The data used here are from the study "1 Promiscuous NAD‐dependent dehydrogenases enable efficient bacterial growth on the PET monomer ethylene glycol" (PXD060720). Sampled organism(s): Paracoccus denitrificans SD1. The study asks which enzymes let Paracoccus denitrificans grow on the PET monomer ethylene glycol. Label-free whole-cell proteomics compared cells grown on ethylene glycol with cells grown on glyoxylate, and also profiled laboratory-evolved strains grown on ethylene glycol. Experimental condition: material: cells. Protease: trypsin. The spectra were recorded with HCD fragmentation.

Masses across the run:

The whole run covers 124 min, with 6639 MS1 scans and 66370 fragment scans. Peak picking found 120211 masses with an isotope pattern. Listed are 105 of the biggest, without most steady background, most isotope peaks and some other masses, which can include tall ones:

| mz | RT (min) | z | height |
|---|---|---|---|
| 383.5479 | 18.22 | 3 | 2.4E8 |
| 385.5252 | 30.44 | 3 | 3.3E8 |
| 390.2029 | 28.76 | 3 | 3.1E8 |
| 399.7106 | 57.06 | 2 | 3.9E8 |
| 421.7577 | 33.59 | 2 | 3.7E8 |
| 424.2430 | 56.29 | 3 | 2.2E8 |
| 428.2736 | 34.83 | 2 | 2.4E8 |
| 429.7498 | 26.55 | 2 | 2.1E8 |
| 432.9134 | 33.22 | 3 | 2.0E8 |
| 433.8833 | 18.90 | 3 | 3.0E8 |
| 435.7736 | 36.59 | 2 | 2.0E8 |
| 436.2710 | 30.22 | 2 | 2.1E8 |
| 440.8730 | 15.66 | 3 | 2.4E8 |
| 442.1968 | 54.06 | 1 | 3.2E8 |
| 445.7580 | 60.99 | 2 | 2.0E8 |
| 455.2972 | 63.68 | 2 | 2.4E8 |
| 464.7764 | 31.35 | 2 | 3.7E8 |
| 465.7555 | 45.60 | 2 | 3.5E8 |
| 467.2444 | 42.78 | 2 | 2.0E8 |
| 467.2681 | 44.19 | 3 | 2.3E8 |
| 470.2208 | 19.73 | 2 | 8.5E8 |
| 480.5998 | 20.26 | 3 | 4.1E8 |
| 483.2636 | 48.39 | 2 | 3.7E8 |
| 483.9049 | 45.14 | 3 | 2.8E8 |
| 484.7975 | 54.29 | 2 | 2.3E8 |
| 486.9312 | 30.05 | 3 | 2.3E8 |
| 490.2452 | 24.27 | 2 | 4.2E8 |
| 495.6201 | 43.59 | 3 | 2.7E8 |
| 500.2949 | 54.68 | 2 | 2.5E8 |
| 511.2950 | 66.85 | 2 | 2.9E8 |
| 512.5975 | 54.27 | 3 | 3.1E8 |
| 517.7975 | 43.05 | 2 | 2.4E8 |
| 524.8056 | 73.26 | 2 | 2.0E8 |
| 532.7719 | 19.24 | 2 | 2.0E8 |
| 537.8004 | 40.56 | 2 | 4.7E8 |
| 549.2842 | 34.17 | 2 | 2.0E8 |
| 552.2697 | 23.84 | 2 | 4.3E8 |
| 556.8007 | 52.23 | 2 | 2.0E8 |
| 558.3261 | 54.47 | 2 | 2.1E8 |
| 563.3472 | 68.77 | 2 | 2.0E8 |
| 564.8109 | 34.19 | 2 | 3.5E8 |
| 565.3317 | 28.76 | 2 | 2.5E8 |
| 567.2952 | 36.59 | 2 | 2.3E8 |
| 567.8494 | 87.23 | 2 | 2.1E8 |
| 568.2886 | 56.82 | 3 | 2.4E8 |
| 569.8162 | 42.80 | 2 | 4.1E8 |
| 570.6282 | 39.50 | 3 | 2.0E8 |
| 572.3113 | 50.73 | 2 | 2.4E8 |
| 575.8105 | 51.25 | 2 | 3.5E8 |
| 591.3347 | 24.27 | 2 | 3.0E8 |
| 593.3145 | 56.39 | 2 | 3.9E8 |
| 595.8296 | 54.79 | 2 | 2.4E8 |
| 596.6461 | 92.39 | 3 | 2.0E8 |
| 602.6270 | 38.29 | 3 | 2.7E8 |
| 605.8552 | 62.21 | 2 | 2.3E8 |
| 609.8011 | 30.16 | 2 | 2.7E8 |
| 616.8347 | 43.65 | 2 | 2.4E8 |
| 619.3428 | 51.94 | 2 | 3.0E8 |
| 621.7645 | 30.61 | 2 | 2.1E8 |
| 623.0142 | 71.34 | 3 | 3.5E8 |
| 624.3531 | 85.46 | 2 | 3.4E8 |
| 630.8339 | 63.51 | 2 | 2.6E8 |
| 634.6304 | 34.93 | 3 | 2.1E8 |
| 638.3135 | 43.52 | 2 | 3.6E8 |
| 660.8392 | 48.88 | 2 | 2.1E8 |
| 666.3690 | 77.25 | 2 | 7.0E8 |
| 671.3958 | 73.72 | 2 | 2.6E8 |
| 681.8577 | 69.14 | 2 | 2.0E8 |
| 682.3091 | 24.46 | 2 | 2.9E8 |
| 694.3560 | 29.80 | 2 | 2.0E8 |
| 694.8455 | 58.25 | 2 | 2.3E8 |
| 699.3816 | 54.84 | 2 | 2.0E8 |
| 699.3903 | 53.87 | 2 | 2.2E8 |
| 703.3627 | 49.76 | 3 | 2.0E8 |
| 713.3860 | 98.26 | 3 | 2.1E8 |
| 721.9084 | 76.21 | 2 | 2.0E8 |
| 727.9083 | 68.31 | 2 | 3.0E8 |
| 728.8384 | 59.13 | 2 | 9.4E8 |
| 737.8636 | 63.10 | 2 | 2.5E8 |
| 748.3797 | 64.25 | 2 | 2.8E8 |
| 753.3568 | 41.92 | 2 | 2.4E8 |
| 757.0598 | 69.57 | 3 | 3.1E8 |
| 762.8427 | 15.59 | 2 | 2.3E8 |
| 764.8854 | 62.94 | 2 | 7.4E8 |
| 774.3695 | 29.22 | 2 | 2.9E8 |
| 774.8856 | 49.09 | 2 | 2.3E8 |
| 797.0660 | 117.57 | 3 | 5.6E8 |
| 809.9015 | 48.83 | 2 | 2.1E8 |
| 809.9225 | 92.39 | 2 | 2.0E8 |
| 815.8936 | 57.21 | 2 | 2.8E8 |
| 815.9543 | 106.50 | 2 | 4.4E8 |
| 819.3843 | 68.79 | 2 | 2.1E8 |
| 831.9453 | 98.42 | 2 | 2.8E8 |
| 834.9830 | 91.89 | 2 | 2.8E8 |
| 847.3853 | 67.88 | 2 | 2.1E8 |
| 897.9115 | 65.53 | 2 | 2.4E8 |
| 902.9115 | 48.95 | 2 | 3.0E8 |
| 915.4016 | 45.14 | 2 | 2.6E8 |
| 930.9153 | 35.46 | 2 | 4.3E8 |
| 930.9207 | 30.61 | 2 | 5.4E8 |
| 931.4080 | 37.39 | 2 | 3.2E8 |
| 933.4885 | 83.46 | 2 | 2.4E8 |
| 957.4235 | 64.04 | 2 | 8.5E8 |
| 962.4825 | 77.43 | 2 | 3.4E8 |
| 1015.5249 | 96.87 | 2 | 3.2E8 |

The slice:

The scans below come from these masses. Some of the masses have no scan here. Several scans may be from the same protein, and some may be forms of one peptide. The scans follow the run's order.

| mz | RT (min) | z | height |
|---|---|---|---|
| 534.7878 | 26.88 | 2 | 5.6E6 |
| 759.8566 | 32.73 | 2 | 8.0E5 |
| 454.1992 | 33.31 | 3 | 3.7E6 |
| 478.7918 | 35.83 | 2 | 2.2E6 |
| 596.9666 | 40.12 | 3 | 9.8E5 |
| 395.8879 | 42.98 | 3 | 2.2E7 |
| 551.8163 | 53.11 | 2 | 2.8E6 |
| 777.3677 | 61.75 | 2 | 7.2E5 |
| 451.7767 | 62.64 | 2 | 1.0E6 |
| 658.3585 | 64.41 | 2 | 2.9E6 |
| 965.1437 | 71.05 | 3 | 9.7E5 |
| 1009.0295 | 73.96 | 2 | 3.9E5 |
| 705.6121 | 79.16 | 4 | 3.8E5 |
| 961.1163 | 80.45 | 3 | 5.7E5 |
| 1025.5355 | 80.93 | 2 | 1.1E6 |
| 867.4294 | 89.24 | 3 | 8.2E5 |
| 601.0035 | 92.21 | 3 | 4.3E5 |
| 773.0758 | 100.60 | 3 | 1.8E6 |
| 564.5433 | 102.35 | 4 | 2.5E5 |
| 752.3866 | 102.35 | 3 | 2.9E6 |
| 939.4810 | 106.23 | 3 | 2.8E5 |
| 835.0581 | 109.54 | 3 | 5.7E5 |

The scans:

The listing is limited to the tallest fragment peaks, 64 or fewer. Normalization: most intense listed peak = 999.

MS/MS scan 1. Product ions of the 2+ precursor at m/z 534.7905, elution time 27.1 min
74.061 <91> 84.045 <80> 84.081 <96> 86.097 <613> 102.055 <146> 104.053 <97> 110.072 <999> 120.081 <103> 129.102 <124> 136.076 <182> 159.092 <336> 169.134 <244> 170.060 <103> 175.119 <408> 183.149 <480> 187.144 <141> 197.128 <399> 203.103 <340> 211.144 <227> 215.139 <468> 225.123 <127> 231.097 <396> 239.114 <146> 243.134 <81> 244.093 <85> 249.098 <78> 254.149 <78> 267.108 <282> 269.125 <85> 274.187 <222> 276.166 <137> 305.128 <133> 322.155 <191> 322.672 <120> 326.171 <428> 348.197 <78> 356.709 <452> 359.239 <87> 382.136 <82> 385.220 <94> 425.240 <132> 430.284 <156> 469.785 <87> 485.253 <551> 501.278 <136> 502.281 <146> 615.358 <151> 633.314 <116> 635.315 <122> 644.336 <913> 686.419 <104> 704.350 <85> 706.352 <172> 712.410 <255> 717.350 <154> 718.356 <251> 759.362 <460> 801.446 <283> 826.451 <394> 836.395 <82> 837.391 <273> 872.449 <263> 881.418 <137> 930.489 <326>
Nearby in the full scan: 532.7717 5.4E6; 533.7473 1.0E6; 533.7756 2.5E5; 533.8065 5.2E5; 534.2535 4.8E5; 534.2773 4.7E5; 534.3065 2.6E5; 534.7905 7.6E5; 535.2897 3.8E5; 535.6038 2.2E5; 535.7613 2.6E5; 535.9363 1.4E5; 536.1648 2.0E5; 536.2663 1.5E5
Interpretation: ELGGPGQAALR (confidence 0.90)
Marked peaks: 84.045 -> immonium E-H2O, 86.097 -> immonium L/I, 102.055 -> a1, 175.119 -> y1, 215.139 -> a2, 225.123 -> b2-H2O, 243.134 -> b2, 269.125 -> int. GGPG, 348.197 -> y7-NH3^2+, 356.709 -> y7^2+, 359.239 -> y3, 385.220 -> y8^2+, 615.358 -> y6, 712.410 -> y7, 826.451 -> y9
Looks chimeric with: HEDLVAEVR, charge 2, m/z 534.28; its peaks: 267.108 -> b2, 274.187 -> y2, 382.136 -> b3, 686.419 -> y6, 801.446 -> y7, 930.489 -> y8

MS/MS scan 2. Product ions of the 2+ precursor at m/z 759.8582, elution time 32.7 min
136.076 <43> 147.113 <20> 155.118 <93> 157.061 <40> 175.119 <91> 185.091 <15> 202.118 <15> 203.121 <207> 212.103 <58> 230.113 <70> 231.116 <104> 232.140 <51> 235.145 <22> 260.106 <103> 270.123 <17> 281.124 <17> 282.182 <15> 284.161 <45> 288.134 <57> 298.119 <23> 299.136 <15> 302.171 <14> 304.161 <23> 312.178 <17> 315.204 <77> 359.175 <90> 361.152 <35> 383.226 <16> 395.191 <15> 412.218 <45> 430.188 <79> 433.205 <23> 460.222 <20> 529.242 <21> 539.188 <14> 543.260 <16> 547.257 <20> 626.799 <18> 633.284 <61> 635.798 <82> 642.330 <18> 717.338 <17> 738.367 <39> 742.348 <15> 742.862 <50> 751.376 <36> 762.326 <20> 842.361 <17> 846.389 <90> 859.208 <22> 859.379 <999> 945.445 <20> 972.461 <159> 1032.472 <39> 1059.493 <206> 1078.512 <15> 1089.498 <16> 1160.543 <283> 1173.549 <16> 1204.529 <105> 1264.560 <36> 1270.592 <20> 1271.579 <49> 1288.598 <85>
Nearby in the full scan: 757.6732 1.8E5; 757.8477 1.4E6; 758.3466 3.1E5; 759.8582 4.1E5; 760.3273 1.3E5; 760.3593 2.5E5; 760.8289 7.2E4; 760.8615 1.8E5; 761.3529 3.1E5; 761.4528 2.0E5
Interpretation: VMQTSLPEAEEER (confidence 0.99)
Marked peaks: 175.119 -> y1, 202.118 -> int. QT-CO, 203.121 -> a2, 212.103 -> int. QT-H2O, 230.113 -> int. QT, 231.116 -> b2, 260.106 -> int. MQ, 284.161 -> int. TSL-H2O, 302.171 -> int. TSL, 304.161 -> y2, 359.175 -> b3, 361.152 -> int. MQT, 433.205 -> y3, 460.222 -> b4, 529.242 -> b5-H2O, 547.257 -> b5, 633.284 -> y5, 635.798 -> y11-H2O^2+, 642.330 -> b6-H2O, 762.326 -> y6, 842.361 -> y7-NH3, 859.379 -> y7, 972.461 -> y8, 1059.493 -> y9, 1160.543 -> y10, 1270.592 -> y11-H2O, 1271.579 -> y11-NH3, 1288.598 -> y11
Looks chimeric with: EWDGSVEDATDPAK, charge 2, m/z 760.33; its peaks: 147.113 -> y1, 315.204 -> y3, 717.338 -> y7, 846.389 -> y8, 945.445 -> y9, 1089.498 -> y11, 1204.529 -> y12

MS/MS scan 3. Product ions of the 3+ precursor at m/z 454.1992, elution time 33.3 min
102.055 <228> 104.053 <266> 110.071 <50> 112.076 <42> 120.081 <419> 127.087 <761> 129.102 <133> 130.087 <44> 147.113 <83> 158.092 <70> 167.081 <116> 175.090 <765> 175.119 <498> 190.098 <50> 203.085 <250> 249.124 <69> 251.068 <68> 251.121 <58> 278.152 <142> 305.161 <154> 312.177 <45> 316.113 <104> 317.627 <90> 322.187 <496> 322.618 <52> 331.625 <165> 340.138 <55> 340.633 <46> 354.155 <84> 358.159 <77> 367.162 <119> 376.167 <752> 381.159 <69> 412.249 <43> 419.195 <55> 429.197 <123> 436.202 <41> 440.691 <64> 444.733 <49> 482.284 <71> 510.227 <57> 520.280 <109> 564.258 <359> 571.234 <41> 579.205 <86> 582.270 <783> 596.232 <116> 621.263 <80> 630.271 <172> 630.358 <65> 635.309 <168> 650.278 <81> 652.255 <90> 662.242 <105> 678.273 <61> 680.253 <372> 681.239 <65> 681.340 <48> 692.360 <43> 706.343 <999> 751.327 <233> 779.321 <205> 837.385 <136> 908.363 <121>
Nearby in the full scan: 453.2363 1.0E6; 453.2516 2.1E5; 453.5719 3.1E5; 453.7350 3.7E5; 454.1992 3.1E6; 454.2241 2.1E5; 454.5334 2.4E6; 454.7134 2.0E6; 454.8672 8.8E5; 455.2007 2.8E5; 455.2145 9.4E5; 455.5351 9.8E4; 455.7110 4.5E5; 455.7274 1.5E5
Interpretation: unidentified

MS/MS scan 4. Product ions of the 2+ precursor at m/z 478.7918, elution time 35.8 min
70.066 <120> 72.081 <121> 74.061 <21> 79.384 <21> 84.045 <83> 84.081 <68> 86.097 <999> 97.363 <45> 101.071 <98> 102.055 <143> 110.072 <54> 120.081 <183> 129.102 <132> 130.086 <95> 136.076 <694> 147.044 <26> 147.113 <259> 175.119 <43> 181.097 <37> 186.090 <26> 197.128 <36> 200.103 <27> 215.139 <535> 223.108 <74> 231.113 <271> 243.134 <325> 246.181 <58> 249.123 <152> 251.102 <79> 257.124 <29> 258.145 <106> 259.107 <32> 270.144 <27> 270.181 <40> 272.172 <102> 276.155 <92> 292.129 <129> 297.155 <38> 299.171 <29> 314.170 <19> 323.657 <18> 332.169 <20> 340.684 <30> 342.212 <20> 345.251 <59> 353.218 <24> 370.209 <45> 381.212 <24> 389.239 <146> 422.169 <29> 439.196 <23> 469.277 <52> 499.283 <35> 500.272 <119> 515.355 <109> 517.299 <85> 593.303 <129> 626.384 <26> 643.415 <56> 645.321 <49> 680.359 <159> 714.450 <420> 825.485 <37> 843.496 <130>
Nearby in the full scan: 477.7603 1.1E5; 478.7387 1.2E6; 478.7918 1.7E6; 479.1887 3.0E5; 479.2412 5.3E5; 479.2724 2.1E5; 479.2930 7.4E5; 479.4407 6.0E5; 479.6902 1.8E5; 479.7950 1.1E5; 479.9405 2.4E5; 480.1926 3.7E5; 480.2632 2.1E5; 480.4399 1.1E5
Interpretation: LEAQGLVVK (confidence 0.99)
Marked peaks: 72.081 -> immonium V, 84.045 -> immonium E-H2O, 84.081 -> immonium K-NH3, 86.097 -> immonium L/I, 101.071 -> immonium Q, 102.055 -> immonium E, 129.102 -> y1-H2O, 130.086 -> y1-NH3, 147.113 -> y1, 200.103 -> int. AQ, 215.139 -> a2, 243.134 -> b2, 246.181 -> y2, 257.124 -> int. AQG, 270.181 -> int. GLV, 299.171 -> int. QGL, 314.170 -> b3, 345.251 -> y3, 370.209 -> int. AQGL, 515.355 -> y5, 626.384 -> y6-NH3, 643.415 -> y6, 714.450 -> y7, 825.485 -> y8-H2O, 843.496 -> y8

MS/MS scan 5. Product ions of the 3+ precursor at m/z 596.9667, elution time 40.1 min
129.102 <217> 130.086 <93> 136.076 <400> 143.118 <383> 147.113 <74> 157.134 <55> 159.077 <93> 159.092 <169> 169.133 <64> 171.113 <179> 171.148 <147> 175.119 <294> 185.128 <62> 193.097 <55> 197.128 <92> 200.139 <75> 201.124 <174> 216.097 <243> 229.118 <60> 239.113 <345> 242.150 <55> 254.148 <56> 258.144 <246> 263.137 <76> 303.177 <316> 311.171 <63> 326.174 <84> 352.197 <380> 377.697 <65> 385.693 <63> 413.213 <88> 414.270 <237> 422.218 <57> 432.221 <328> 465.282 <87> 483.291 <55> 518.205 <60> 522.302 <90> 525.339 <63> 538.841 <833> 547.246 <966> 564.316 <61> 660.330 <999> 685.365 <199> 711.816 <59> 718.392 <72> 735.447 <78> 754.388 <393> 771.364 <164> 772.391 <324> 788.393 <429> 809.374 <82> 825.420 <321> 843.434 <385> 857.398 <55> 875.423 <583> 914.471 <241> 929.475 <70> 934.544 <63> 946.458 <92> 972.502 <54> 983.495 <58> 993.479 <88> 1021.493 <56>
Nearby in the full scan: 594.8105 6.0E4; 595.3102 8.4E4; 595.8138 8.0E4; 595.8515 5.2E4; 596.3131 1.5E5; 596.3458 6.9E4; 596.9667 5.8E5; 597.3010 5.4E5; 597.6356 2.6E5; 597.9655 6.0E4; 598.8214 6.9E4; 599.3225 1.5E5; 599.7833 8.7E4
Interpretation: THLIGYSAASQIDEQR (confidence 0.99)
Marked peaks: 136.076 -> immonium Y, 143.118 -> int. IG-CO, 159.077 -> int. SA, 171.113 -> int. IG, 175.119 -> y1, 201.124 -> int. ID-CO, 216.097 -> int. SQ, 229.118 -> int. ID, 239.113 -> b2, 242.150 -> int. QI, 303.177 -> y2, 352.197 -> b3, 377.697 -> b7-H2O^2+, 385.693 -> y6-H2O^2+, 413.213 -> b8-H2O^2+, 422.218 -> b8^2+, 432.221 -> y3, 465.282 -> b4, 522.302 -> b5, 547.246 -> y4, 660.330 -> y5, 685.365 -> b6, 754.388 -> b7-H2O, 771.364 -> y6-NH3, 772.391 -> b7, 788.393 -> y6, 825.420 -> b8-H2O, 843.434 -> b8, 875.423 -> y7, 914.471 -> b9, 946.458 -> y8, 983.495 -> b10-H2O

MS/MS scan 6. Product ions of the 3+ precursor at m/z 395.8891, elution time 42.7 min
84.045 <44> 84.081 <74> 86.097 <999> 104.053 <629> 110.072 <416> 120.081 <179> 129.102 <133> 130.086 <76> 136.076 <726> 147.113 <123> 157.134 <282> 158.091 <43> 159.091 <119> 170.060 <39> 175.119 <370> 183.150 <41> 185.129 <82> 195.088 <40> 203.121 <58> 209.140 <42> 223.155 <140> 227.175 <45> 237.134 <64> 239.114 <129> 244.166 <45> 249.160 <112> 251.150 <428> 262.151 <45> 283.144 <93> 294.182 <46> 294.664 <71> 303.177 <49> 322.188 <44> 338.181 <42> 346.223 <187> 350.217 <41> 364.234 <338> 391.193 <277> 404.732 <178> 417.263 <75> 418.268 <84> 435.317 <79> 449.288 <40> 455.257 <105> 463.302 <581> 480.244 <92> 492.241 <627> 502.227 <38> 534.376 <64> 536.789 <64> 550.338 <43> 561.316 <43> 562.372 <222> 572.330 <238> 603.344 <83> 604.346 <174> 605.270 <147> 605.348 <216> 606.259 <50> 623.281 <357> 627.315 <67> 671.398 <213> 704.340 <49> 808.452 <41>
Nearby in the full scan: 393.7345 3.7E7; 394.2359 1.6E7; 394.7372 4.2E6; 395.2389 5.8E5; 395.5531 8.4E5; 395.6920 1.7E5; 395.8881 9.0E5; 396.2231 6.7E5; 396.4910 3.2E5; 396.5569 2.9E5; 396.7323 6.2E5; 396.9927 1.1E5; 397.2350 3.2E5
Interpretation: LYTHVHLFR (confidence 0.99)
Marked peaks: 86.097 -> immonium L/I, 110.072 -> immonium H, 120.081 -> immonium F, 136.076 -> immonium Y, 158.091 -> y1-NH3, 175.119 -> y1, 249.160 -> a2, 322.188 -> y2, 338.181 -> int. THV, 350.217 -> int. VHL, 404.732 -> y6^2+, 417.263 -> y3-H2O, 455.257 -> y7^2+, 536.789 -> y8^2+, 572.330 -> y4, 671.398 -> y5, 808.452 -> y6
Looks chimeric with: HLLVVMTSER, charge 3, m/z 395.55; its peaks: 251.150 -> b2, 364.234 -> b3, 391.193 -> y3, 463.302 -> b4, 492.241 -> y4, 562.372 -> b5, 623.281 -> y5

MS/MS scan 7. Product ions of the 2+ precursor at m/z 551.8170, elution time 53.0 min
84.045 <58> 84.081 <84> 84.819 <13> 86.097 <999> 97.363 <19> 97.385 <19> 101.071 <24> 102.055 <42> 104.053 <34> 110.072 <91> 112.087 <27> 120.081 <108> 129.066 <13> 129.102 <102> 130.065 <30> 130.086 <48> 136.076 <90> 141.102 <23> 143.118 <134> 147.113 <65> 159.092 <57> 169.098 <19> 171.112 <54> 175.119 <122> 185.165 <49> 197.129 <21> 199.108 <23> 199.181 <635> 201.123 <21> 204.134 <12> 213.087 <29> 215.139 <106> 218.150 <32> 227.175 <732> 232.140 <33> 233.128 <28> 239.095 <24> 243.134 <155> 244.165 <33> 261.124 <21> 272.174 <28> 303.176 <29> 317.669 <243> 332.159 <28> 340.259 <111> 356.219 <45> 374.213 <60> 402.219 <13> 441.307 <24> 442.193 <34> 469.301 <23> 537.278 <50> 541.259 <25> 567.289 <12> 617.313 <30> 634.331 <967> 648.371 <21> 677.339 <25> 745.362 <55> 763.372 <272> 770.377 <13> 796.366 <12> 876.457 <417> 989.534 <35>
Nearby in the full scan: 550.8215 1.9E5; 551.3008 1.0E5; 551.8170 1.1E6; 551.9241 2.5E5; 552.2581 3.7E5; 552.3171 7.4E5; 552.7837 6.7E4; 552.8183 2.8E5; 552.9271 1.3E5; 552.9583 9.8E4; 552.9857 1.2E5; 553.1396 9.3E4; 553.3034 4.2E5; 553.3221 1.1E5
Interpretation: LLLEPYAAGR (confidence 0.99)
Marked peaks: 84.045 -> immonium E-H2O, 86.097 -> immonium L/I, 101.071 -> int. AG-CO, 102.055 -> immonium E, 112.087 -> immonium R-NH3, 129.066 -> int. AG, 136.076 -> immonium Y, 175.119 -> y1, 199.181 -> a2, 215.139 -> int. LE-CO, 227.175 -> b2, 232.140 -> y2, 233.128 -> int. PY-CO, 243.134 -> int. LE, 261.124 -> int. PY, 303.176 -> y3, 317.669 -> y6^2+, 332.159 -> int. PYA, 340.259 -> b3, 356.219 -> int. LLE, 374.213 -> y4, 441.307 -> a4, 469.301 -> b4, 537.278 -> y5, 634.331 -> y6, 745.362 -> y7-H2O, 763.372 -> y7, 876.457 -> y8, 989.534 -> y9

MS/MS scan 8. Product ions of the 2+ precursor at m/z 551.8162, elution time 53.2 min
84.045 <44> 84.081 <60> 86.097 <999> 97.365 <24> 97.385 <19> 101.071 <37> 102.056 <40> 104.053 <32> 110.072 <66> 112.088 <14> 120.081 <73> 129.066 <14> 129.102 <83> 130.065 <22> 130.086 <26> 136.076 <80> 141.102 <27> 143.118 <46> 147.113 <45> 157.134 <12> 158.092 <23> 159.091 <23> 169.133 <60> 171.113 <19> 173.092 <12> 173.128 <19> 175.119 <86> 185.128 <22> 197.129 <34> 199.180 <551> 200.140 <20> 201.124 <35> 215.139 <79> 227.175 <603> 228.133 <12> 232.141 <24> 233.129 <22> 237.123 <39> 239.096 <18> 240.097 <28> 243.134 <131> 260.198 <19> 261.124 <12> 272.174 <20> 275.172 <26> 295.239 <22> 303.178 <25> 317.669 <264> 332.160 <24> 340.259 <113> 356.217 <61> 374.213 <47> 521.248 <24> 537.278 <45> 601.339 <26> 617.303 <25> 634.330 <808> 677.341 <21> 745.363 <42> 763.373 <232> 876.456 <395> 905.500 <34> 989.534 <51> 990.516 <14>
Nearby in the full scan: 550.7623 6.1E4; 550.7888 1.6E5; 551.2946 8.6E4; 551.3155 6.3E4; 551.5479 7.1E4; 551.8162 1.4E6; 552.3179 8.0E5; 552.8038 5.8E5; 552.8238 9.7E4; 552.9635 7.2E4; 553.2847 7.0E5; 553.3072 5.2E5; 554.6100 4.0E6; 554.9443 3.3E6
The same precursor as scan 7 and at about the same time. Recurring here: scan 7's y3, y4, y5, y6, y6^2+, y7, y8 and y9.
Interpretation: LLLEPYAAGR (confidence 0.99)
Marked peaks: 84.045 -> immonium E-H2O, 86.097 -> immonium L/I, 101.071 -> int. AG-CO, 102.056 -> immonium E, 112.088 -> immonium R-NH3, 129.066 -> int. AG, 136.076 -> immonium Y, 158.092 -> y1-NH3, 175.119 -> y1, 199.180 -> a2, 215.139 -> int. LE-CO, 227.175 -> b2, 232.141 -> y2, 233.129 -> int. PY-CO, 243.134 -> int. LE, 261.124 -> int. PY, 303.178 -> y3, 317.669 -> y6^2+, 332.160 -> int. PYA, 340.259 -> b3, 356.217 -> int. LLE, 374.213 -> y4, 537.278 -> y5, 617.303 -> y6-NH3, 634.330 -> y6, 745.363 -> y7-H2O, 763.373 -> y7, 876.456 -> y8, 989.534 -> y9

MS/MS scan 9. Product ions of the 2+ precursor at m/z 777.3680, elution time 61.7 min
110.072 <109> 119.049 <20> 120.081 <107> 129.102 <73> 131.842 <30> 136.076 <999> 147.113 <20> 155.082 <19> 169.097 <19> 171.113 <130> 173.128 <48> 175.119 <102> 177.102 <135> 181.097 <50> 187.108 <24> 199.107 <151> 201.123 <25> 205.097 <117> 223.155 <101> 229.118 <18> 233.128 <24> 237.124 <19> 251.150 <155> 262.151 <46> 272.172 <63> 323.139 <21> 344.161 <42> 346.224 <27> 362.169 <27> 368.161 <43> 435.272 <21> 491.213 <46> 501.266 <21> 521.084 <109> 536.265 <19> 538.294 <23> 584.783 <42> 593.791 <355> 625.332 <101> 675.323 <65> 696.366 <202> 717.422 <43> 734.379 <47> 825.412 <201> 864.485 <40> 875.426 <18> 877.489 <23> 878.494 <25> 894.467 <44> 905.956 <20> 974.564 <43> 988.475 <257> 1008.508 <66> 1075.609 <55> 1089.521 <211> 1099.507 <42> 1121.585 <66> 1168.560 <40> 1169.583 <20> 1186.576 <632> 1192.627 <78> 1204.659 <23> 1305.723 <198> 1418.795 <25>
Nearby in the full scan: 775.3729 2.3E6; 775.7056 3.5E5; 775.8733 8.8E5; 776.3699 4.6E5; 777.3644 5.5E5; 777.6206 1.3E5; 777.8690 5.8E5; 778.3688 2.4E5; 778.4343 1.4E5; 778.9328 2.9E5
Interpretation: GFYPTYEASYLSR (confidence 0.99)
Marked peaks: 120.081 -> immonium F, 136.076 -> immonium Y, 171.113 -> int. PT-CO, 173.128 -> int. LS-CO, 175.119 -> y1, 177.102 -> a2, 181.097 -> int. PT-H2O, 199.107 -> int. PT, 201.123 -> int. LS, 205.097 -> b2, 262.151 -> y2, 344.161 -> int. YPT-H2O, 362.169 -> int. YPT, 368.161 -> b3, 491.213 -> int. PTYE, 536.265 -> y9-H2O^2+, 538.294 -> y4, 584.783 -> y10-H2O^2+, 593.791 -> y10^2+, 625.332 -> y5, 675.323 -> y11^2+, 696.366 -> y6, 825.412 -> y7, 988.475 -> y8, 1089.521 -> y9, 1168.560 -> y10-H2O, 1186.576 -> y10

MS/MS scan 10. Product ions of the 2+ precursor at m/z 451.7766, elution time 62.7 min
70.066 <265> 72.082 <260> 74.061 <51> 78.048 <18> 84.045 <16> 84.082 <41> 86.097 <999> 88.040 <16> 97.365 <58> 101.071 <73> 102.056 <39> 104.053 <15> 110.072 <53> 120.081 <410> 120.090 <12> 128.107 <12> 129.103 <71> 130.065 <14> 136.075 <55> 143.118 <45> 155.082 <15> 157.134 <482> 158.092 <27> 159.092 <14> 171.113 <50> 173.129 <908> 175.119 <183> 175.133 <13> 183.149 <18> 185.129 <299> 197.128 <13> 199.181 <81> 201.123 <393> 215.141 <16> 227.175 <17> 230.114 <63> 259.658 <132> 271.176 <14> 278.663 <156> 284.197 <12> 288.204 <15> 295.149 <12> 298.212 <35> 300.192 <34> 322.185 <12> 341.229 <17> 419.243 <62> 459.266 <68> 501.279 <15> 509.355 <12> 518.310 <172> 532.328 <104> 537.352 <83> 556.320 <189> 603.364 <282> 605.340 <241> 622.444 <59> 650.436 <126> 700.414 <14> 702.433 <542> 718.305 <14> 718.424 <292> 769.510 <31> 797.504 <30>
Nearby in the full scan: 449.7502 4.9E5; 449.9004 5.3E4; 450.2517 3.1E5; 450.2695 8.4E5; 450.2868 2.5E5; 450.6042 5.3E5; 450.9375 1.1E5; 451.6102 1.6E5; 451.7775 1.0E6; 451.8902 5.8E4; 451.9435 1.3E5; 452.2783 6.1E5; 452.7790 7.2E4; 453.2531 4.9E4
Interpretation: TVVALMLR (confidence 0.95)
Marked peaks: 72.082 -> immonium V, 74.061 -> a1, 86.097 -> immonium L/I, 104.053 -> immonium M, 143.118 -> int. VA-CO, 157.134 -> int. AL-CO, 158.092 -> y1-NH3, 171.113 -> int. VA, 173.129 -> a2, 175.119 -> y1, 185.129 -> int. AL, 201.123 -> b2, 271.176 -> y2-NH3, 284.197 -> int. VAL, 288.204 -> y2, 300.192 -> b3, 419.243 -> y3, 532.328 -> y4, 603.364 -> y5, 702.433 -> y6

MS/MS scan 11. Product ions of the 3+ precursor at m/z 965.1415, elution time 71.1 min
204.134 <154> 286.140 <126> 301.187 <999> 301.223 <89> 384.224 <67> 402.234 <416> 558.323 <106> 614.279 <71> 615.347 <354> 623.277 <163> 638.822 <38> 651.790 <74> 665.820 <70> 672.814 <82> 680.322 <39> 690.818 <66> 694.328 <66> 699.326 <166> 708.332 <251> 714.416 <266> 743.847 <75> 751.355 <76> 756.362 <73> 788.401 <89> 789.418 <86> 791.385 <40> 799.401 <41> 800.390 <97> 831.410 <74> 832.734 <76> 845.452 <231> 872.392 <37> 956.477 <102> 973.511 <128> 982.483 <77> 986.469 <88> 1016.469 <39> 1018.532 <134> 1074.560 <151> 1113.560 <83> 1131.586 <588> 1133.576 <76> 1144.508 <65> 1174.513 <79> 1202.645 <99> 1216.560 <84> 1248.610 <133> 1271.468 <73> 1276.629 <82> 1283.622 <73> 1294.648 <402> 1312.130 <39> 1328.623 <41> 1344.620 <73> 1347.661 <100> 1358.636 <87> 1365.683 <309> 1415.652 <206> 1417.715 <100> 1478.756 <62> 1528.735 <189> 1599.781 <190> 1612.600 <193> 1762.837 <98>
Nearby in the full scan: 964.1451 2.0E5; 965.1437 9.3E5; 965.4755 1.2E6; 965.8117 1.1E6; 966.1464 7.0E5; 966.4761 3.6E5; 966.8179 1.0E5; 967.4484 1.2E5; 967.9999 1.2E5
Interpretation: unknown

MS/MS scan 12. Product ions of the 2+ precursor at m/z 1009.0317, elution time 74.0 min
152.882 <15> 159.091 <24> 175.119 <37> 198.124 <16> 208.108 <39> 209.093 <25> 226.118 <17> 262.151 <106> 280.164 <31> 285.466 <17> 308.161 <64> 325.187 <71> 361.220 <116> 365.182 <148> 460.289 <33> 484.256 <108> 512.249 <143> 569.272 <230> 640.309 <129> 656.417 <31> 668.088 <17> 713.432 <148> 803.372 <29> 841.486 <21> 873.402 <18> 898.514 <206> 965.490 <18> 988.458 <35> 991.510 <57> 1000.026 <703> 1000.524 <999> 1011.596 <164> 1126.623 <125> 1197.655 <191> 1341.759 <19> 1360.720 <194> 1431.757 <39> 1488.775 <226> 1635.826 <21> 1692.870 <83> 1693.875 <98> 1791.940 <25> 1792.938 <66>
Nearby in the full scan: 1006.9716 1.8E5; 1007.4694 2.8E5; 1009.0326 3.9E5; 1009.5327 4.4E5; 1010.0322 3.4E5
Interpretation: QPVGFGAYADLGQGPVVVSR (confidence 0.99)
Marked peaks: 175.119 -> y1, 198.124 -> a2, 208.108 -> b2-H2O, 209.093 -> b2-NH3, 226.118 -> b2, 262.151 -> y2, 308.161 -> b3-NH3, 325.187 -> b3, 361.220 -> y3, 365.182 -> b4-NH3, 460.289 -> y4, 512.249 -> b5-NH3, 569.272 -> b6-NH3, 640.309 -> b7-NH3, 656.417 -> y6, 713.432 -> y7, 803.372 -> b8-NH3, 841.486 -> y8, 898.514 -> y9, 988.458 -> b10-H2O, 1000.026 -> prec-H2O^2+, 1000.524 -> prec-NH3^2+, 1011.596 -> y10, 1126.623 -> y11, 1197.655 -> y12, 1360.720 -> y13, 1431.757 -> y14, 1488.775 -> y15, 1692.870 -> y17, 1693.875 -> y17 M+1, 1791.940 -> y18

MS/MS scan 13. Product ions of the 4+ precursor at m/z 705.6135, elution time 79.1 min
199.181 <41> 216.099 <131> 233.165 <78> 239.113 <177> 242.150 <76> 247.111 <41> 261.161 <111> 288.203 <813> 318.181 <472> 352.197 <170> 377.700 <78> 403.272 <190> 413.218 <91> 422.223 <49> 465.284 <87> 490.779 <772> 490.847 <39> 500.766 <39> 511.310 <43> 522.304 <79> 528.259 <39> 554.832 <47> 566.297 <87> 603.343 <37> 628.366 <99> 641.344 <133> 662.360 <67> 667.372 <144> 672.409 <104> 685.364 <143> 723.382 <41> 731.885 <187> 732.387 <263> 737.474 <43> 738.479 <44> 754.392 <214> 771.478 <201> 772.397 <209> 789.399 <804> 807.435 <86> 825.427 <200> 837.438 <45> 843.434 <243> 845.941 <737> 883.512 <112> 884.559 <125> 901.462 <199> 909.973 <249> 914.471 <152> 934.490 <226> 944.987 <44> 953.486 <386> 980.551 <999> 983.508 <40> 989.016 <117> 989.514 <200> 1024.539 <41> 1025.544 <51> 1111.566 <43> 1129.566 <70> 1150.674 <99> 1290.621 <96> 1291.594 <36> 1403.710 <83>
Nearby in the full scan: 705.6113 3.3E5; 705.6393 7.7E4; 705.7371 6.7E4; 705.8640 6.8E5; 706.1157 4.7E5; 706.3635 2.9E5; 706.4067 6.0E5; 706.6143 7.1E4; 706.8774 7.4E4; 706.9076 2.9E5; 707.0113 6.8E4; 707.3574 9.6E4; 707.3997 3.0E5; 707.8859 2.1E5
Against scan 5, the neutral mass is about 1030.55 Da heavier. Shared peaks include that scan's b3, b4, b5, b6, b7, b8, b8^2+ and b9.
Interpretation: THLIGYSAASQIDEQRLEQLYDLR (confidence 0.99)
Marked peaks: 216.099 -> int. SQ, 239.113 -> b2, 242.150 -> int. QI, 288.203 -> y2, 352.197 -> b3, 377.700 -> b7-H2O^2+, 413.218 -> b8-H2O^2+, 422.223 -> b8^2+, 465.284 -> b4, 522.304 -> b5, 566.297 -> y4, 603.343 -> y9^2+, 662.360 -> y5-NH3, 667.372 -> y10^2+, 685.364 -> b6, 723.382 -> y11-NH3^2+, 731.885 -> y11^2+, 732.387 -> y11^2+ M+1, 754.392 -> b7-H2O, 772.397 -> b7, 789.399 -> y12^2+, 807.435 -> y6, 825.427 -> b8-H2O, 837.438 -> y13-NH3^2+, 843.434 -> b8, 845.941 -> y13^2+, 901.462 -> y14-NH3^2+, 909.973 -> y14^2+, 914.471 -> b9, 953.486 -> y15^2+, 983.508 -> b10-H2O, 989.016 -> y16^2+, 989.514 -> y16^2+ M+1, 1111.566 -> b11-H2O, 1129.566 -> b11

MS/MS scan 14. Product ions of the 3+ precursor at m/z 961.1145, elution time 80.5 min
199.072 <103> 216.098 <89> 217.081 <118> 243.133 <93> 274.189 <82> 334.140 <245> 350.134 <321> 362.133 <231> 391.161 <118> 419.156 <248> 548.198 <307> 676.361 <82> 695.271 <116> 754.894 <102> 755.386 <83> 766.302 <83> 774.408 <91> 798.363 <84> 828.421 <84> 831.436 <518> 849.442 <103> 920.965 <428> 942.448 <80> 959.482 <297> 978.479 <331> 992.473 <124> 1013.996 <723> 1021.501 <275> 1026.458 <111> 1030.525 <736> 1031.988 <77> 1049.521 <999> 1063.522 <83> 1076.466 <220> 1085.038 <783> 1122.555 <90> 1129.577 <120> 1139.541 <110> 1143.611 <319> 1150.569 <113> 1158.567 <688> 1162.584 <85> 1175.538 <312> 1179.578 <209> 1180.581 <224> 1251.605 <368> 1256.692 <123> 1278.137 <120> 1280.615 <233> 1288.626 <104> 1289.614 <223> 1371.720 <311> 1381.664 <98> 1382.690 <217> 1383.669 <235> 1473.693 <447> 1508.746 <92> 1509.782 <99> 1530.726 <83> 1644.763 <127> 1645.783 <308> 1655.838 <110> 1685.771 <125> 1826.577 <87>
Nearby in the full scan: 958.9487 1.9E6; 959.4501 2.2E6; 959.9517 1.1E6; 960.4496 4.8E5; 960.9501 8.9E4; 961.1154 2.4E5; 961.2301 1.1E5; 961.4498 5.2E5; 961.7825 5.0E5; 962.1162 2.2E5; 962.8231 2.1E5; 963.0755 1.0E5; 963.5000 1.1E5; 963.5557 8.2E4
Interpretation: ESYGEFAAADGQFHDLIAQGSGNELVR (confidence 0.99)
Marked peaks: 199.072 -> b2-H2O, 217.081 -> b2, 243.133 -> int. EL, 274.189 -> y2, 334.140 -> int. GEF, 350.134 -> int. YGE, 362.133 -> b3-H2O, 419.156 -> b4-H2O, 548.198 -> b5-H2O, 695.271 -> b6-H2O, 754.894 -> y14^2+, 766.302 -> b7-H2O, 774.408 -> y7, 828.421 -> y15^2+, 831.436 -> y8, 920.965 -> y17^2+, 942.448 -> y9-NH3, 959.482 -> y9, 978.479 -> y18^2+, 1013.996 -> y19^2+, 1030.525 -> y10, 1049.521 -> y20^2+, 1085.038 -> y21^2+, 1143.611 -> y11, 1158.567 -> y22^2+, 1251.605 -> y24^2+, 1256.692 -> y12, 1371.720 -> y13, 1655.838 -> y15

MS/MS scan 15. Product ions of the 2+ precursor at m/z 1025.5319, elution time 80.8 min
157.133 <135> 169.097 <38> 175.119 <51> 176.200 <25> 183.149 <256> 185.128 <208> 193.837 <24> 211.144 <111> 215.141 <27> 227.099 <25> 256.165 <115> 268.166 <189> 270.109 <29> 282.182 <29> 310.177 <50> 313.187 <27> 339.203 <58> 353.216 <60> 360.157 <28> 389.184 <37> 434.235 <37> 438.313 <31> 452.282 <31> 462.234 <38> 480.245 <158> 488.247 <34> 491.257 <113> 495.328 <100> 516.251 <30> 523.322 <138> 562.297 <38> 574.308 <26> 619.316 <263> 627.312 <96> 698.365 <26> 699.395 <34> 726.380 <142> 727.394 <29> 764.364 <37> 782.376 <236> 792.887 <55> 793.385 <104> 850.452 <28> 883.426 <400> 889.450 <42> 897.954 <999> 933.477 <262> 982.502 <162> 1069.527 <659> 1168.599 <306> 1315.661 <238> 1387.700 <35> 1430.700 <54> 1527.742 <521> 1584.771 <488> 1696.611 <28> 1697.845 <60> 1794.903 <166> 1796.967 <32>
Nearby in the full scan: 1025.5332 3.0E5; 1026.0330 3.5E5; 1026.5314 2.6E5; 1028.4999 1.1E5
Interpretation: ALAPLGPDFVSVTYGAGGTTR (confidence 0.99)
Marked peaks: 157.133 -> a2, 169.097 -> int. AP, 175.119 -> y1, 183.149 -> int. PL-CO, 185.128 -> b2, 211.144 -> int. PL, 256.165 -> b3, 268.166 -> int. PLG, 270.109 -> int. GPD, 282.182 -> int. LAP, 339.203 -> int. APLG, 353.216 -> b4, 360.157 -> int. PDF, 434.235 -> y4, 480.245 -> int. PLGPD, 491.257 -> y5, 495.328 -> a6, 523.322 -> b6, 562.297 -> y6, 619.316 -> y7, 627.312 -> int. PLGPDF, 764.364 -> y15^2+, 782.376 -> y8, 792.887 -> y16^2+, 793.385 -> y16^2+ M+1, 883.426 -> y9, 889.450 -> y18-NH3^2+, 897.954 -> y18^2+, 933.477 -> y19^2+, 982.502 -> y10, 1069.527 -> y11, 1168.599 -> y12, 1315.661 -> y13, 1430.700 -> y14, 1527.742 -> y15, 1584.771 -> y16, 1697.845 -> y17, 1794.903 -> y18

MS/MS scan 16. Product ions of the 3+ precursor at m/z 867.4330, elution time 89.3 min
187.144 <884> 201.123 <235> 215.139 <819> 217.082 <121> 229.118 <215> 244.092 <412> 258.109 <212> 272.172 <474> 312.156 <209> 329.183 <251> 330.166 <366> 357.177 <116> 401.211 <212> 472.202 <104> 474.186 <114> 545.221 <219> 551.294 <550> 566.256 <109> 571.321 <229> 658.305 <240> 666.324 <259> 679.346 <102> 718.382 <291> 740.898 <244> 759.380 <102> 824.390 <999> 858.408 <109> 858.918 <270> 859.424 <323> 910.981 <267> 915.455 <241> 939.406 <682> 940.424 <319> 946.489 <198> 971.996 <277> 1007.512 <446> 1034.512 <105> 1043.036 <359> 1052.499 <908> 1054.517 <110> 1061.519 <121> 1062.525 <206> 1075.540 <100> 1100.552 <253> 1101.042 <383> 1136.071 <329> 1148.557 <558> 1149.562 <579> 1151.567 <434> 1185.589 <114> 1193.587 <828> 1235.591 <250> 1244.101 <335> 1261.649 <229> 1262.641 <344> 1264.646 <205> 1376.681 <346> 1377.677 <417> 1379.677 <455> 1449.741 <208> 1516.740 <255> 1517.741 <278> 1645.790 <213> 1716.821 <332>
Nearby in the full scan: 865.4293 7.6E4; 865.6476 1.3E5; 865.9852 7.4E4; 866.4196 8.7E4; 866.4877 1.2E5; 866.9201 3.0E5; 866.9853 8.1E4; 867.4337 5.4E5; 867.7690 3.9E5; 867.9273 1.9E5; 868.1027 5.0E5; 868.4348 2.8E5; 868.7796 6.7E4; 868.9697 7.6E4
Interpretation: ITDADAALIAEHDLVLDGTDSFAAR (confidence 0.99)
Marked peaks: 187.144 -> a2, 201.123 -> int. DL-CO, 215.139 -> b2, 217.082 -> int. TD, 229.118 -> int. DL, 258.109 -> int. ADA, 312.156 -> b3-H2O, 330.166 -> b3, 401.211 -> b4, 551.294 -> y5, 658.305 -> b7, 666.324 -> y6, 824.390 -> y8, 858.918 -> y16^2+, 859.424 -> y16^2+ M+1, 915.455 -> y17^2+, 939.406 -> y9, 971.996 -> y18^2+, 1007.512 -> y19^2+, 1034.512 -> y20-NH3^2+, 1043.036 -> y20^2+, 1052.499 -> y10, 1100.552 -> y21^2+, 1136.071 -> y22^2+, 1151.567 -> y11, 1193.587 -> y23^2+, 1235.591 -> y24-NH3^2+, 1244.101 -> y24^2+, 1264.646 -> y12, 1379.677 -> y13, 1449.741 -> b14, 1516.740 -> y14, 1517.741 -> y14 M+1, 1645.790 -> y15, 1716.821 -> y16
Looks chimeric with: AGDIDLSDDIFGLEPR, charge 2, m/z 866.92; its peaks: 244.092 -> b3, 272.172 -> y2, 357.177 -> b4, 472.202 -> b5, 571.321 -> y5, 1148.557 -> y10, 1261.649 -> y11

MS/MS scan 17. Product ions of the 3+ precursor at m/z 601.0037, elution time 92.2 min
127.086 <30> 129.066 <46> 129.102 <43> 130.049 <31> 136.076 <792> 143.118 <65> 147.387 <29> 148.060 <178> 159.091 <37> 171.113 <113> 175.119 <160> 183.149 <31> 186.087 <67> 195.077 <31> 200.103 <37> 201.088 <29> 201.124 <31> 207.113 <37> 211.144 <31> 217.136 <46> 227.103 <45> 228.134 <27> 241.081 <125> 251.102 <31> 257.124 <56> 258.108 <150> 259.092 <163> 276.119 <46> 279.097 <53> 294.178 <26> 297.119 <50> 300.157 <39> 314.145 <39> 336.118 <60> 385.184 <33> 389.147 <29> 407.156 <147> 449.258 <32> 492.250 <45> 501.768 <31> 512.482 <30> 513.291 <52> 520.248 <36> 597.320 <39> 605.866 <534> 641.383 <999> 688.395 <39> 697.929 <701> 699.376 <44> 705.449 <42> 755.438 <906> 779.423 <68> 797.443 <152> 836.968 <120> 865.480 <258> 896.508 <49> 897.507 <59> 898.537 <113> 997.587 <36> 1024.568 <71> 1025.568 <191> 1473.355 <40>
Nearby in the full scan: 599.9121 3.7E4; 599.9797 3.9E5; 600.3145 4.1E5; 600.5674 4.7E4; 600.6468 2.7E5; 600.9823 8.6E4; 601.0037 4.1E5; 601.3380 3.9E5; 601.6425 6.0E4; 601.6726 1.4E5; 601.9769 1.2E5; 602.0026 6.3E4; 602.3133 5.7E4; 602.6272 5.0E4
Interpretation: AGYDLAGVRPLLESLAR (confidence 0.99)
Marked peaks: 129.066 -> b2, 136.076 -> immonium Y, 175.119 -> y1, 201.124 -> int. SL, 228.134 -> int. AGV, 251.102 -> int. YD-CO, 279.097 -> int. YD, 300.157 -> int. DLA, 336.118 -> int. GYD, 389.147 -> b4-H2O, 407.156 -> b4, 492.250 -> b10-NH3^2+, 520.248 -> b5, 605.866 -> y11^2+, 641.383 -> y12^2+, 688.395 -> y6, 697.929 -> y13^2+, 755.438 -> y14^2+, 836.968 -> y15^2+, 865.480 -> y16^2+, 898.537 -> y8
Looks chimeric with: IPSGIETVVAGIEAGGAQE, charge 3, m/z 599.98; its peaks: 148.060 -> y1, 211.144 -> b2, 276.119 -> y2, 597.320 -> b6, 797.443 -> b8, 896.508 -> b9, 1024.568 -> b11

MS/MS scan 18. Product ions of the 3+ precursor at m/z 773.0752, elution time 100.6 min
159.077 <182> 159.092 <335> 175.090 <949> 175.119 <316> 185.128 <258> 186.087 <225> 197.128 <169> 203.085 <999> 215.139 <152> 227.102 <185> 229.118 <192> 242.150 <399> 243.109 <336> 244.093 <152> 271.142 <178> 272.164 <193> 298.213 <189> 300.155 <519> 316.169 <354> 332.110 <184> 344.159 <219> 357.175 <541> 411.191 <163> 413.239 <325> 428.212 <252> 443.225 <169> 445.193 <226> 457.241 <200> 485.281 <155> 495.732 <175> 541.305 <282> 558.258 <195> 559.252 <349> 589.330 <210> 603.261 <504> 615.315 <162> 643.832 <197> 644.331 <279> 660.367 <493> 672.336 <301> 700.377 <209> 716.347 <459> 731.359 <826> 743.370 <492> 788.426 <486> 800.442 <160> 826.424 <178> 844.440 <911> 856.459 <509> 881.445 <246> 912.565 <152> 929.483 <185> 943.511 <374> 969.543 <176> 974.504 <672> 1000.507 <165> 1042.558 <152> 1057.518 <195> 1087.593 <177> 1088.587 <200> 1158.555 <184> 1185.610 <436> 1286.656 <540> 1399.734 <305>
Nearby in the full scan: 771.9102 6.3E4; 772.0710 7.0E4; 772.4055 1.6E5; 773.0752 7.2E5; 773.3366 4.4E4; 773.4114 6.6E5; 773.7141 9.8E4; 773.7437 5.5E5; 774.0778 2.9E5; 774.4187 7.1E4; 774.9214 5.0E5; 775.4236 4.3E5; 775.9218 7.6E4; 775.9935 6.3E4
Interpretation: no peptide assigned

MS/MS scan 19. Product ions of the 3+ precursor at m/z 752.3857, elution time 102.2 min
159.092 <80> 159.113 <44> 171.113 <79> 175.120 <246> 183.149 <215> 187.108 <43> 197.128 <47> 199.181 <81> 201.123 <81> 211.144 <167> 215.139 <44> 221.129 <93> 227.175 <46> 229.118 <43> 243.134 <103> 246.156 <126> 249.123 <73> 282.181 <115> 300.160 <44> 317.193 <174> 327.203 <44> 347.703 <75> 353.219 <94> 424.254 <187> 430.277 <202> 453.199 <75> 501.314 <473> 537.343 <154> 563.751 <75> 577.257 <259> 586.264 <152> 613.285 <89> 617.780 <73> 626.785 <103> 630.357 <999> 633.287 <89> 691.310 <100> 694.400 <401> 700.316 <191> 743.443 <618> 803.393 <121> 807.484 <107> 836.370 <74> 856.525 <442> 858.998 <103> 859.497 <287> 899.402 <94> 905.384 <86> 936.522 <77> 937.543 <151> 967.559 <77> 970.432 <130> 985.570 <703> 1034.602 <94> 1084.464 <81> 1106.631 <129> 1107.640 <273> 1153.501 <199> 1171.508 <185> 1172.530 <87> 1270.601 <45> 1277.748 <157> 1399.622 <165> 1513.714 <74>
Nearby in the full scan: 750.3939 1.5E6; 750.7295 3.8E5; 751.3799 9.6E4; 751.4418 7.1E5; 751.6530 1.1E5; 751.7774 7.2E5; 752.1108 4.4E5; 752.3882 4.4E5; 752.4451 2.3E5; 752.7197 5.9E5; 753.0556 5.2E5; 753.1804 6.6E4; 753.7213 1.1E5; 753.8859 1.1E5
Interpretation: FTPHPDGFANSVELIEAIAAR (confidence 0.99)
Marked peaks: 159.113 -> int. SV-CO, 175.120 -> y1, 187.108 -> int. SV, 199.181 -> int. LI-CO, 201.123 -> int. VE-CO, 215.139 -> int. EL-CO, 221.129 -> a2, 227.175 -> int. LI, 229.118 -> int. VE, 243.134 -> int. EL, 246.156 -> y2, 249.123 -> b2, 317.193 -> y3, 327.203 -> int. AIAA, 430.277 -> y4, 501.314 -> y5, 577.257 -> b11-H2O^2+, 586.264 -> b11^2+, 626.785 -> b12-H2O^2+, 630.357 -> y6, 691.310 -> b13-H2O^2+, 700.316 -> b13^2+, 743.443 -> y7, 856.525 -> y8, 899.402 -> b8, 967.559 -> y9-H2O, 970.432 -> b9, 985.570 -> y9, 1153.501 -> b11-H2O, 1171.508 -> b11, 1270.601 -> b12, 1399.622 -> b13

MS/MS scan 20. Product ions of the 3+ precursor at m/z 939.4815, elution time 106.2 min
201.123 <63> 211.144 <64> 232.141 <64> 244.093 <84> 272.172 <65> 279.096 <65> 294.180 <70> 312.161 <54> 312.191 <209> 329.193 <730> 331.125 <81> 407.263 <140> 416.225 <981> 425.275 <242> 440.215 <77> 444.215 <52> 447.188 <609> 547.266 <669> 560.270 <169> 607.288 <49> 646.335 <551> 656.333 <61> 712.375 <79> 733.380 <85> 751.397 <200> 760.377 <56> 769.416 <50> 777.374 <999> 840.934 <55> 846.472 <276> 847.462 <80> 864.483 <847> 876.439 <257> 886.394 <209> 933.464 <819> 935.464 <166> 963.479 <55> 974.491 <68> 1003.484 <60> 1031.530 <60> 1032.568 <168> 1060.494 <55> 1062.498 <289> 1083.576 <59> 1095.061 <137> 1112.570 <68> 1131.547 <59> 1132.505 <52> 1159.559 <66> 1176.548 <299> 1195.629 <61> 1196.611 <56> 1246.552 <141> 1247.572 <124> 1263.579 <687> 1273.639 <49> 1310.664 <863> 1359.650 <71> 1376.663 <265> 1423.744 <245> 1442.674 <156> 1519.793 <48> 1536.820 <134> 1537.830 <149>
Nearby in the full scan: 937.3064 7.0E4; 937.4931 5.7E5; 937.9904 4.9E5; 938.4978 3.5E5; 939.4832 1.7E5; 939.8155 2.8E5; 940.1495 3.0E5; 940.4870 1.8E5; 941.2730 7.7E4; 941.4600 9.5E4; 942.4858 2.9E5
Interpretation: unknown

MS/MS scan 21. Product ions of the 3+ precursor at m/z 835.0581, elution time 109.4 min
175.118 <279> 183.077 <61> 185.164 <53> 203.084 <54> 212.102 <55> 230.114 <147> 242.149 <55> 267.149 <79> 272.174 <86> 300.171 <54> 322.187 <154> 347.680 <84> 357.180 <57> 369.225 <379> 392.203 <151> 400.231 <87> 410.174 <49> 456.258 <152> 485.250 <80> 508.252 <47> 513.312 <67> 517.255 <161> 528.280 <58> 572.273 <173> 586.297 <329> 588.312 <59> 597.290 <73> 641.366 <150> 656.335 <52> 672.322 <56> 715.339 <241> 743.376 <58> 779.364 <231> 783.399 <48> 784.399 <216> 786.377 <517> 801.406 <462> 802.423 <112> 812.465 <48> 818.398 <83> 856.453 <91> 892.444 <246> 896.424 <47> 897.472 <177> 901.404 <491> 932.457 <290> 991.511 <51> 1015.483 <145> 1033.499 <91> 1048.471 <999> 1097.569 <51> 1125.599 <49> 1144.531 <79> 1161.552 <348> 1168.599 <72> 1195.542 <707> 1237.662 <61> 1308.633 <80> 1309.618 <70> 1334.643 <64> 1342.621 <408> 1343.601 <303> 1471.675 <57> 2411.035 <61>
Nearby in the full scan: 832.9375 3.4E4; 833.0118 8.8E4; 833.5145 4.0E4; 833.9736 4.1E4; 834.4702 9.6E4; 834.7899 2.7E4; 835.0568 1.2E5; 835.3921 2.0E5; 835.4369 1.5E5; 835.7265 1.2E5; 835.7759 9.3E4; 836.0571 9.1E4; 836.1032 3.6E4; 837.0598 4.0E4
Interpretation: KVDAGATSAMTQFFFDAETYFR (confidence 0.99)
Marked peaks: 175.118 -> y1, 203.084 -> int. AM, 212.102 -> int. TQ-H2O, 230.114 -> int. TQ, 322.187 -> y2, 357.180 -> b8-NH3^2+, 392.203 -> b9-H2O^2+, 410.174 -> int. FFD, 485.250 -> y3, 508.252 -> b11-H2O^2+, 517.255 -> b11^2+, 572.273 -> b12-H2O^2+, 586.297 -> y4, 715.339 -> y5, 783.399 -> b9-H2O, 786.377 -> y6, 801.406 -> b9, 901.404 -> y7, 932.457 -> b10, 1015.483 -> b11-H2O, 1033.499 -> b11, 1048.471 -> y8, 1144.531 -> b12-NH3, 1161.552 -> b12, 1195.542 -> y9, 1308.633 -> b13, 1342.621 -> y10

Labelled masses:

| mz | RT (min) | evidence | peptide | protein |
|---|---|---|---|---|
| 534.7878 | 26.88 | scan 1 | ELGGPGQAALR | Molybdopterin-synthase adenylyltransferase (A1B3E4) |
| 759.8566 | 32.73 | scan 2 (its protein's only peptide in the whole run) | VMQTSLPEAEEER | Membrane protein of uknown function UCP014873 (A1B4D4) (rests on one peptide) |
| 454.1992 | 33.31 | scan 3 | unknown | - |
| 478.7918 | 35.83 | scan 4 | LEAQGLVVK | Transcriptional regulator, GntR family (A1AYL0) |
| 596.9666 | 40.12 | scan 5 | THLIGYSAASQIDEQR | Transcriptional regulator, GntR family (A1AYL0) |
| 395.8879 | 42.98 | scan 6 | LYTHVHLFR | Transcriptional regulator, GntR family (A1AYL0) |
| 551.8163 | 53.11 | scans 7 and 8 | LLLEPYAAGR | Transcriptional regulator, GntR family (A1AYL0) |
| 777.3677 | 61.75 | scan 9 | GFYPTYEASYLSR | Transport permease protein (A1BC55) |
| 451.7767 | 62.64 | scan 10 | TVVALMLR | Transport permease protein (A1BC55) |
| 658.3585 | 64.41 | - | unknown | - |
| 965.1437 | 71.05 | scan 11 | unknown | - |
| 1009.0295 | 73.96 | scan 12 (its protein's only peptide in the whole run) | QPVGFGAYADLGQGPVVVSR | Aminodeoxychorismate synthase, subunit I (A1BAF5) (rests on one peptide) |
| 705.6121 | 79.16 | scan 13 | THLIGYSAASQIDEQRLEQLYDLR | Transcriptional regulator, GntR family (A1AYL0) |
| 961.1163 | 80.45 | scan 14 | ESYGEFAAADGQFHDLIAQGSGNELVR | Transcriptional regulator, GntR family (A1AYL0) |
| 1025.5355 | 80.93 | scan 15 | ALAPLGPDFVSVTYGAGGTTR | Methylenetetrahydrofolate reductase (A1B4G6) |
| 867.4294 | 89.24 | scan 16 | ITDADAALIAEHDLVLDGTDSFAAR | Molybdopterin-synthase adenylyltransferase (A1B3E4) |
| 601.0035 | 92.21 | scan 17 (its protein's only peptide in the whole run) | AGYDLAGVRPLLESLAR | Beta-lactamase hydrolase-like protein phosphatase-like domain-containing protein (A1B996) (rests on one peptide) |
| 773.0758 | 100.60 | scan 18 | unknown | - |
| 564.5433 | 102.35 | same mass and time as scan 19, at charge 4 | FTPHPDGFANSVELIEAIAAR | Methylenetetrahydrofolate reductase (A1B4G6) |
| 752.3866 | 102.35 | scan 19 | FTPHPDGFANSVELIEAIAAR | Methylenetetrahydrofolate reductase (A1B4G6) |
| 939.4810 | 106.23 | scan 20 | unknown | - |
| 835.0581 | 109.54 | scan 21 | KVDAGATSAMTQFFFDAETYFR | Methylenetetrahydrofolate reductase (A1B4G6) |

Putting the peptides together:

- Scans 1 and 16: 2 peptides of Molybdopterin-synthase adenylyltransferase (Pden_1945, A1B3E4). These scans cover residues 114-124 and 204-228 of its 350 residues.
- Scans 4, 5, 6, 7, 8, 13 and 14: 6 peptides of Transcriptional regulator, GntR family (Pden_0240, A1AYL0). These scans cover residues 68-110, 139-165 and 171-179 of its 228 residues.
- Scans 9 and 10: 2 peptides of Transport permease protein (Pden_5039, A1BC55). These scans cover residues 4-11 and 210-222 of its 250 residues.
- Scans 15, 19 and 21: 3 peptides of Methylenetetrahydrofolate reductase (Pden_2319, A1B4G6). These scans cover residues 28-48, 109-129 and 159-180 of its 287 residues.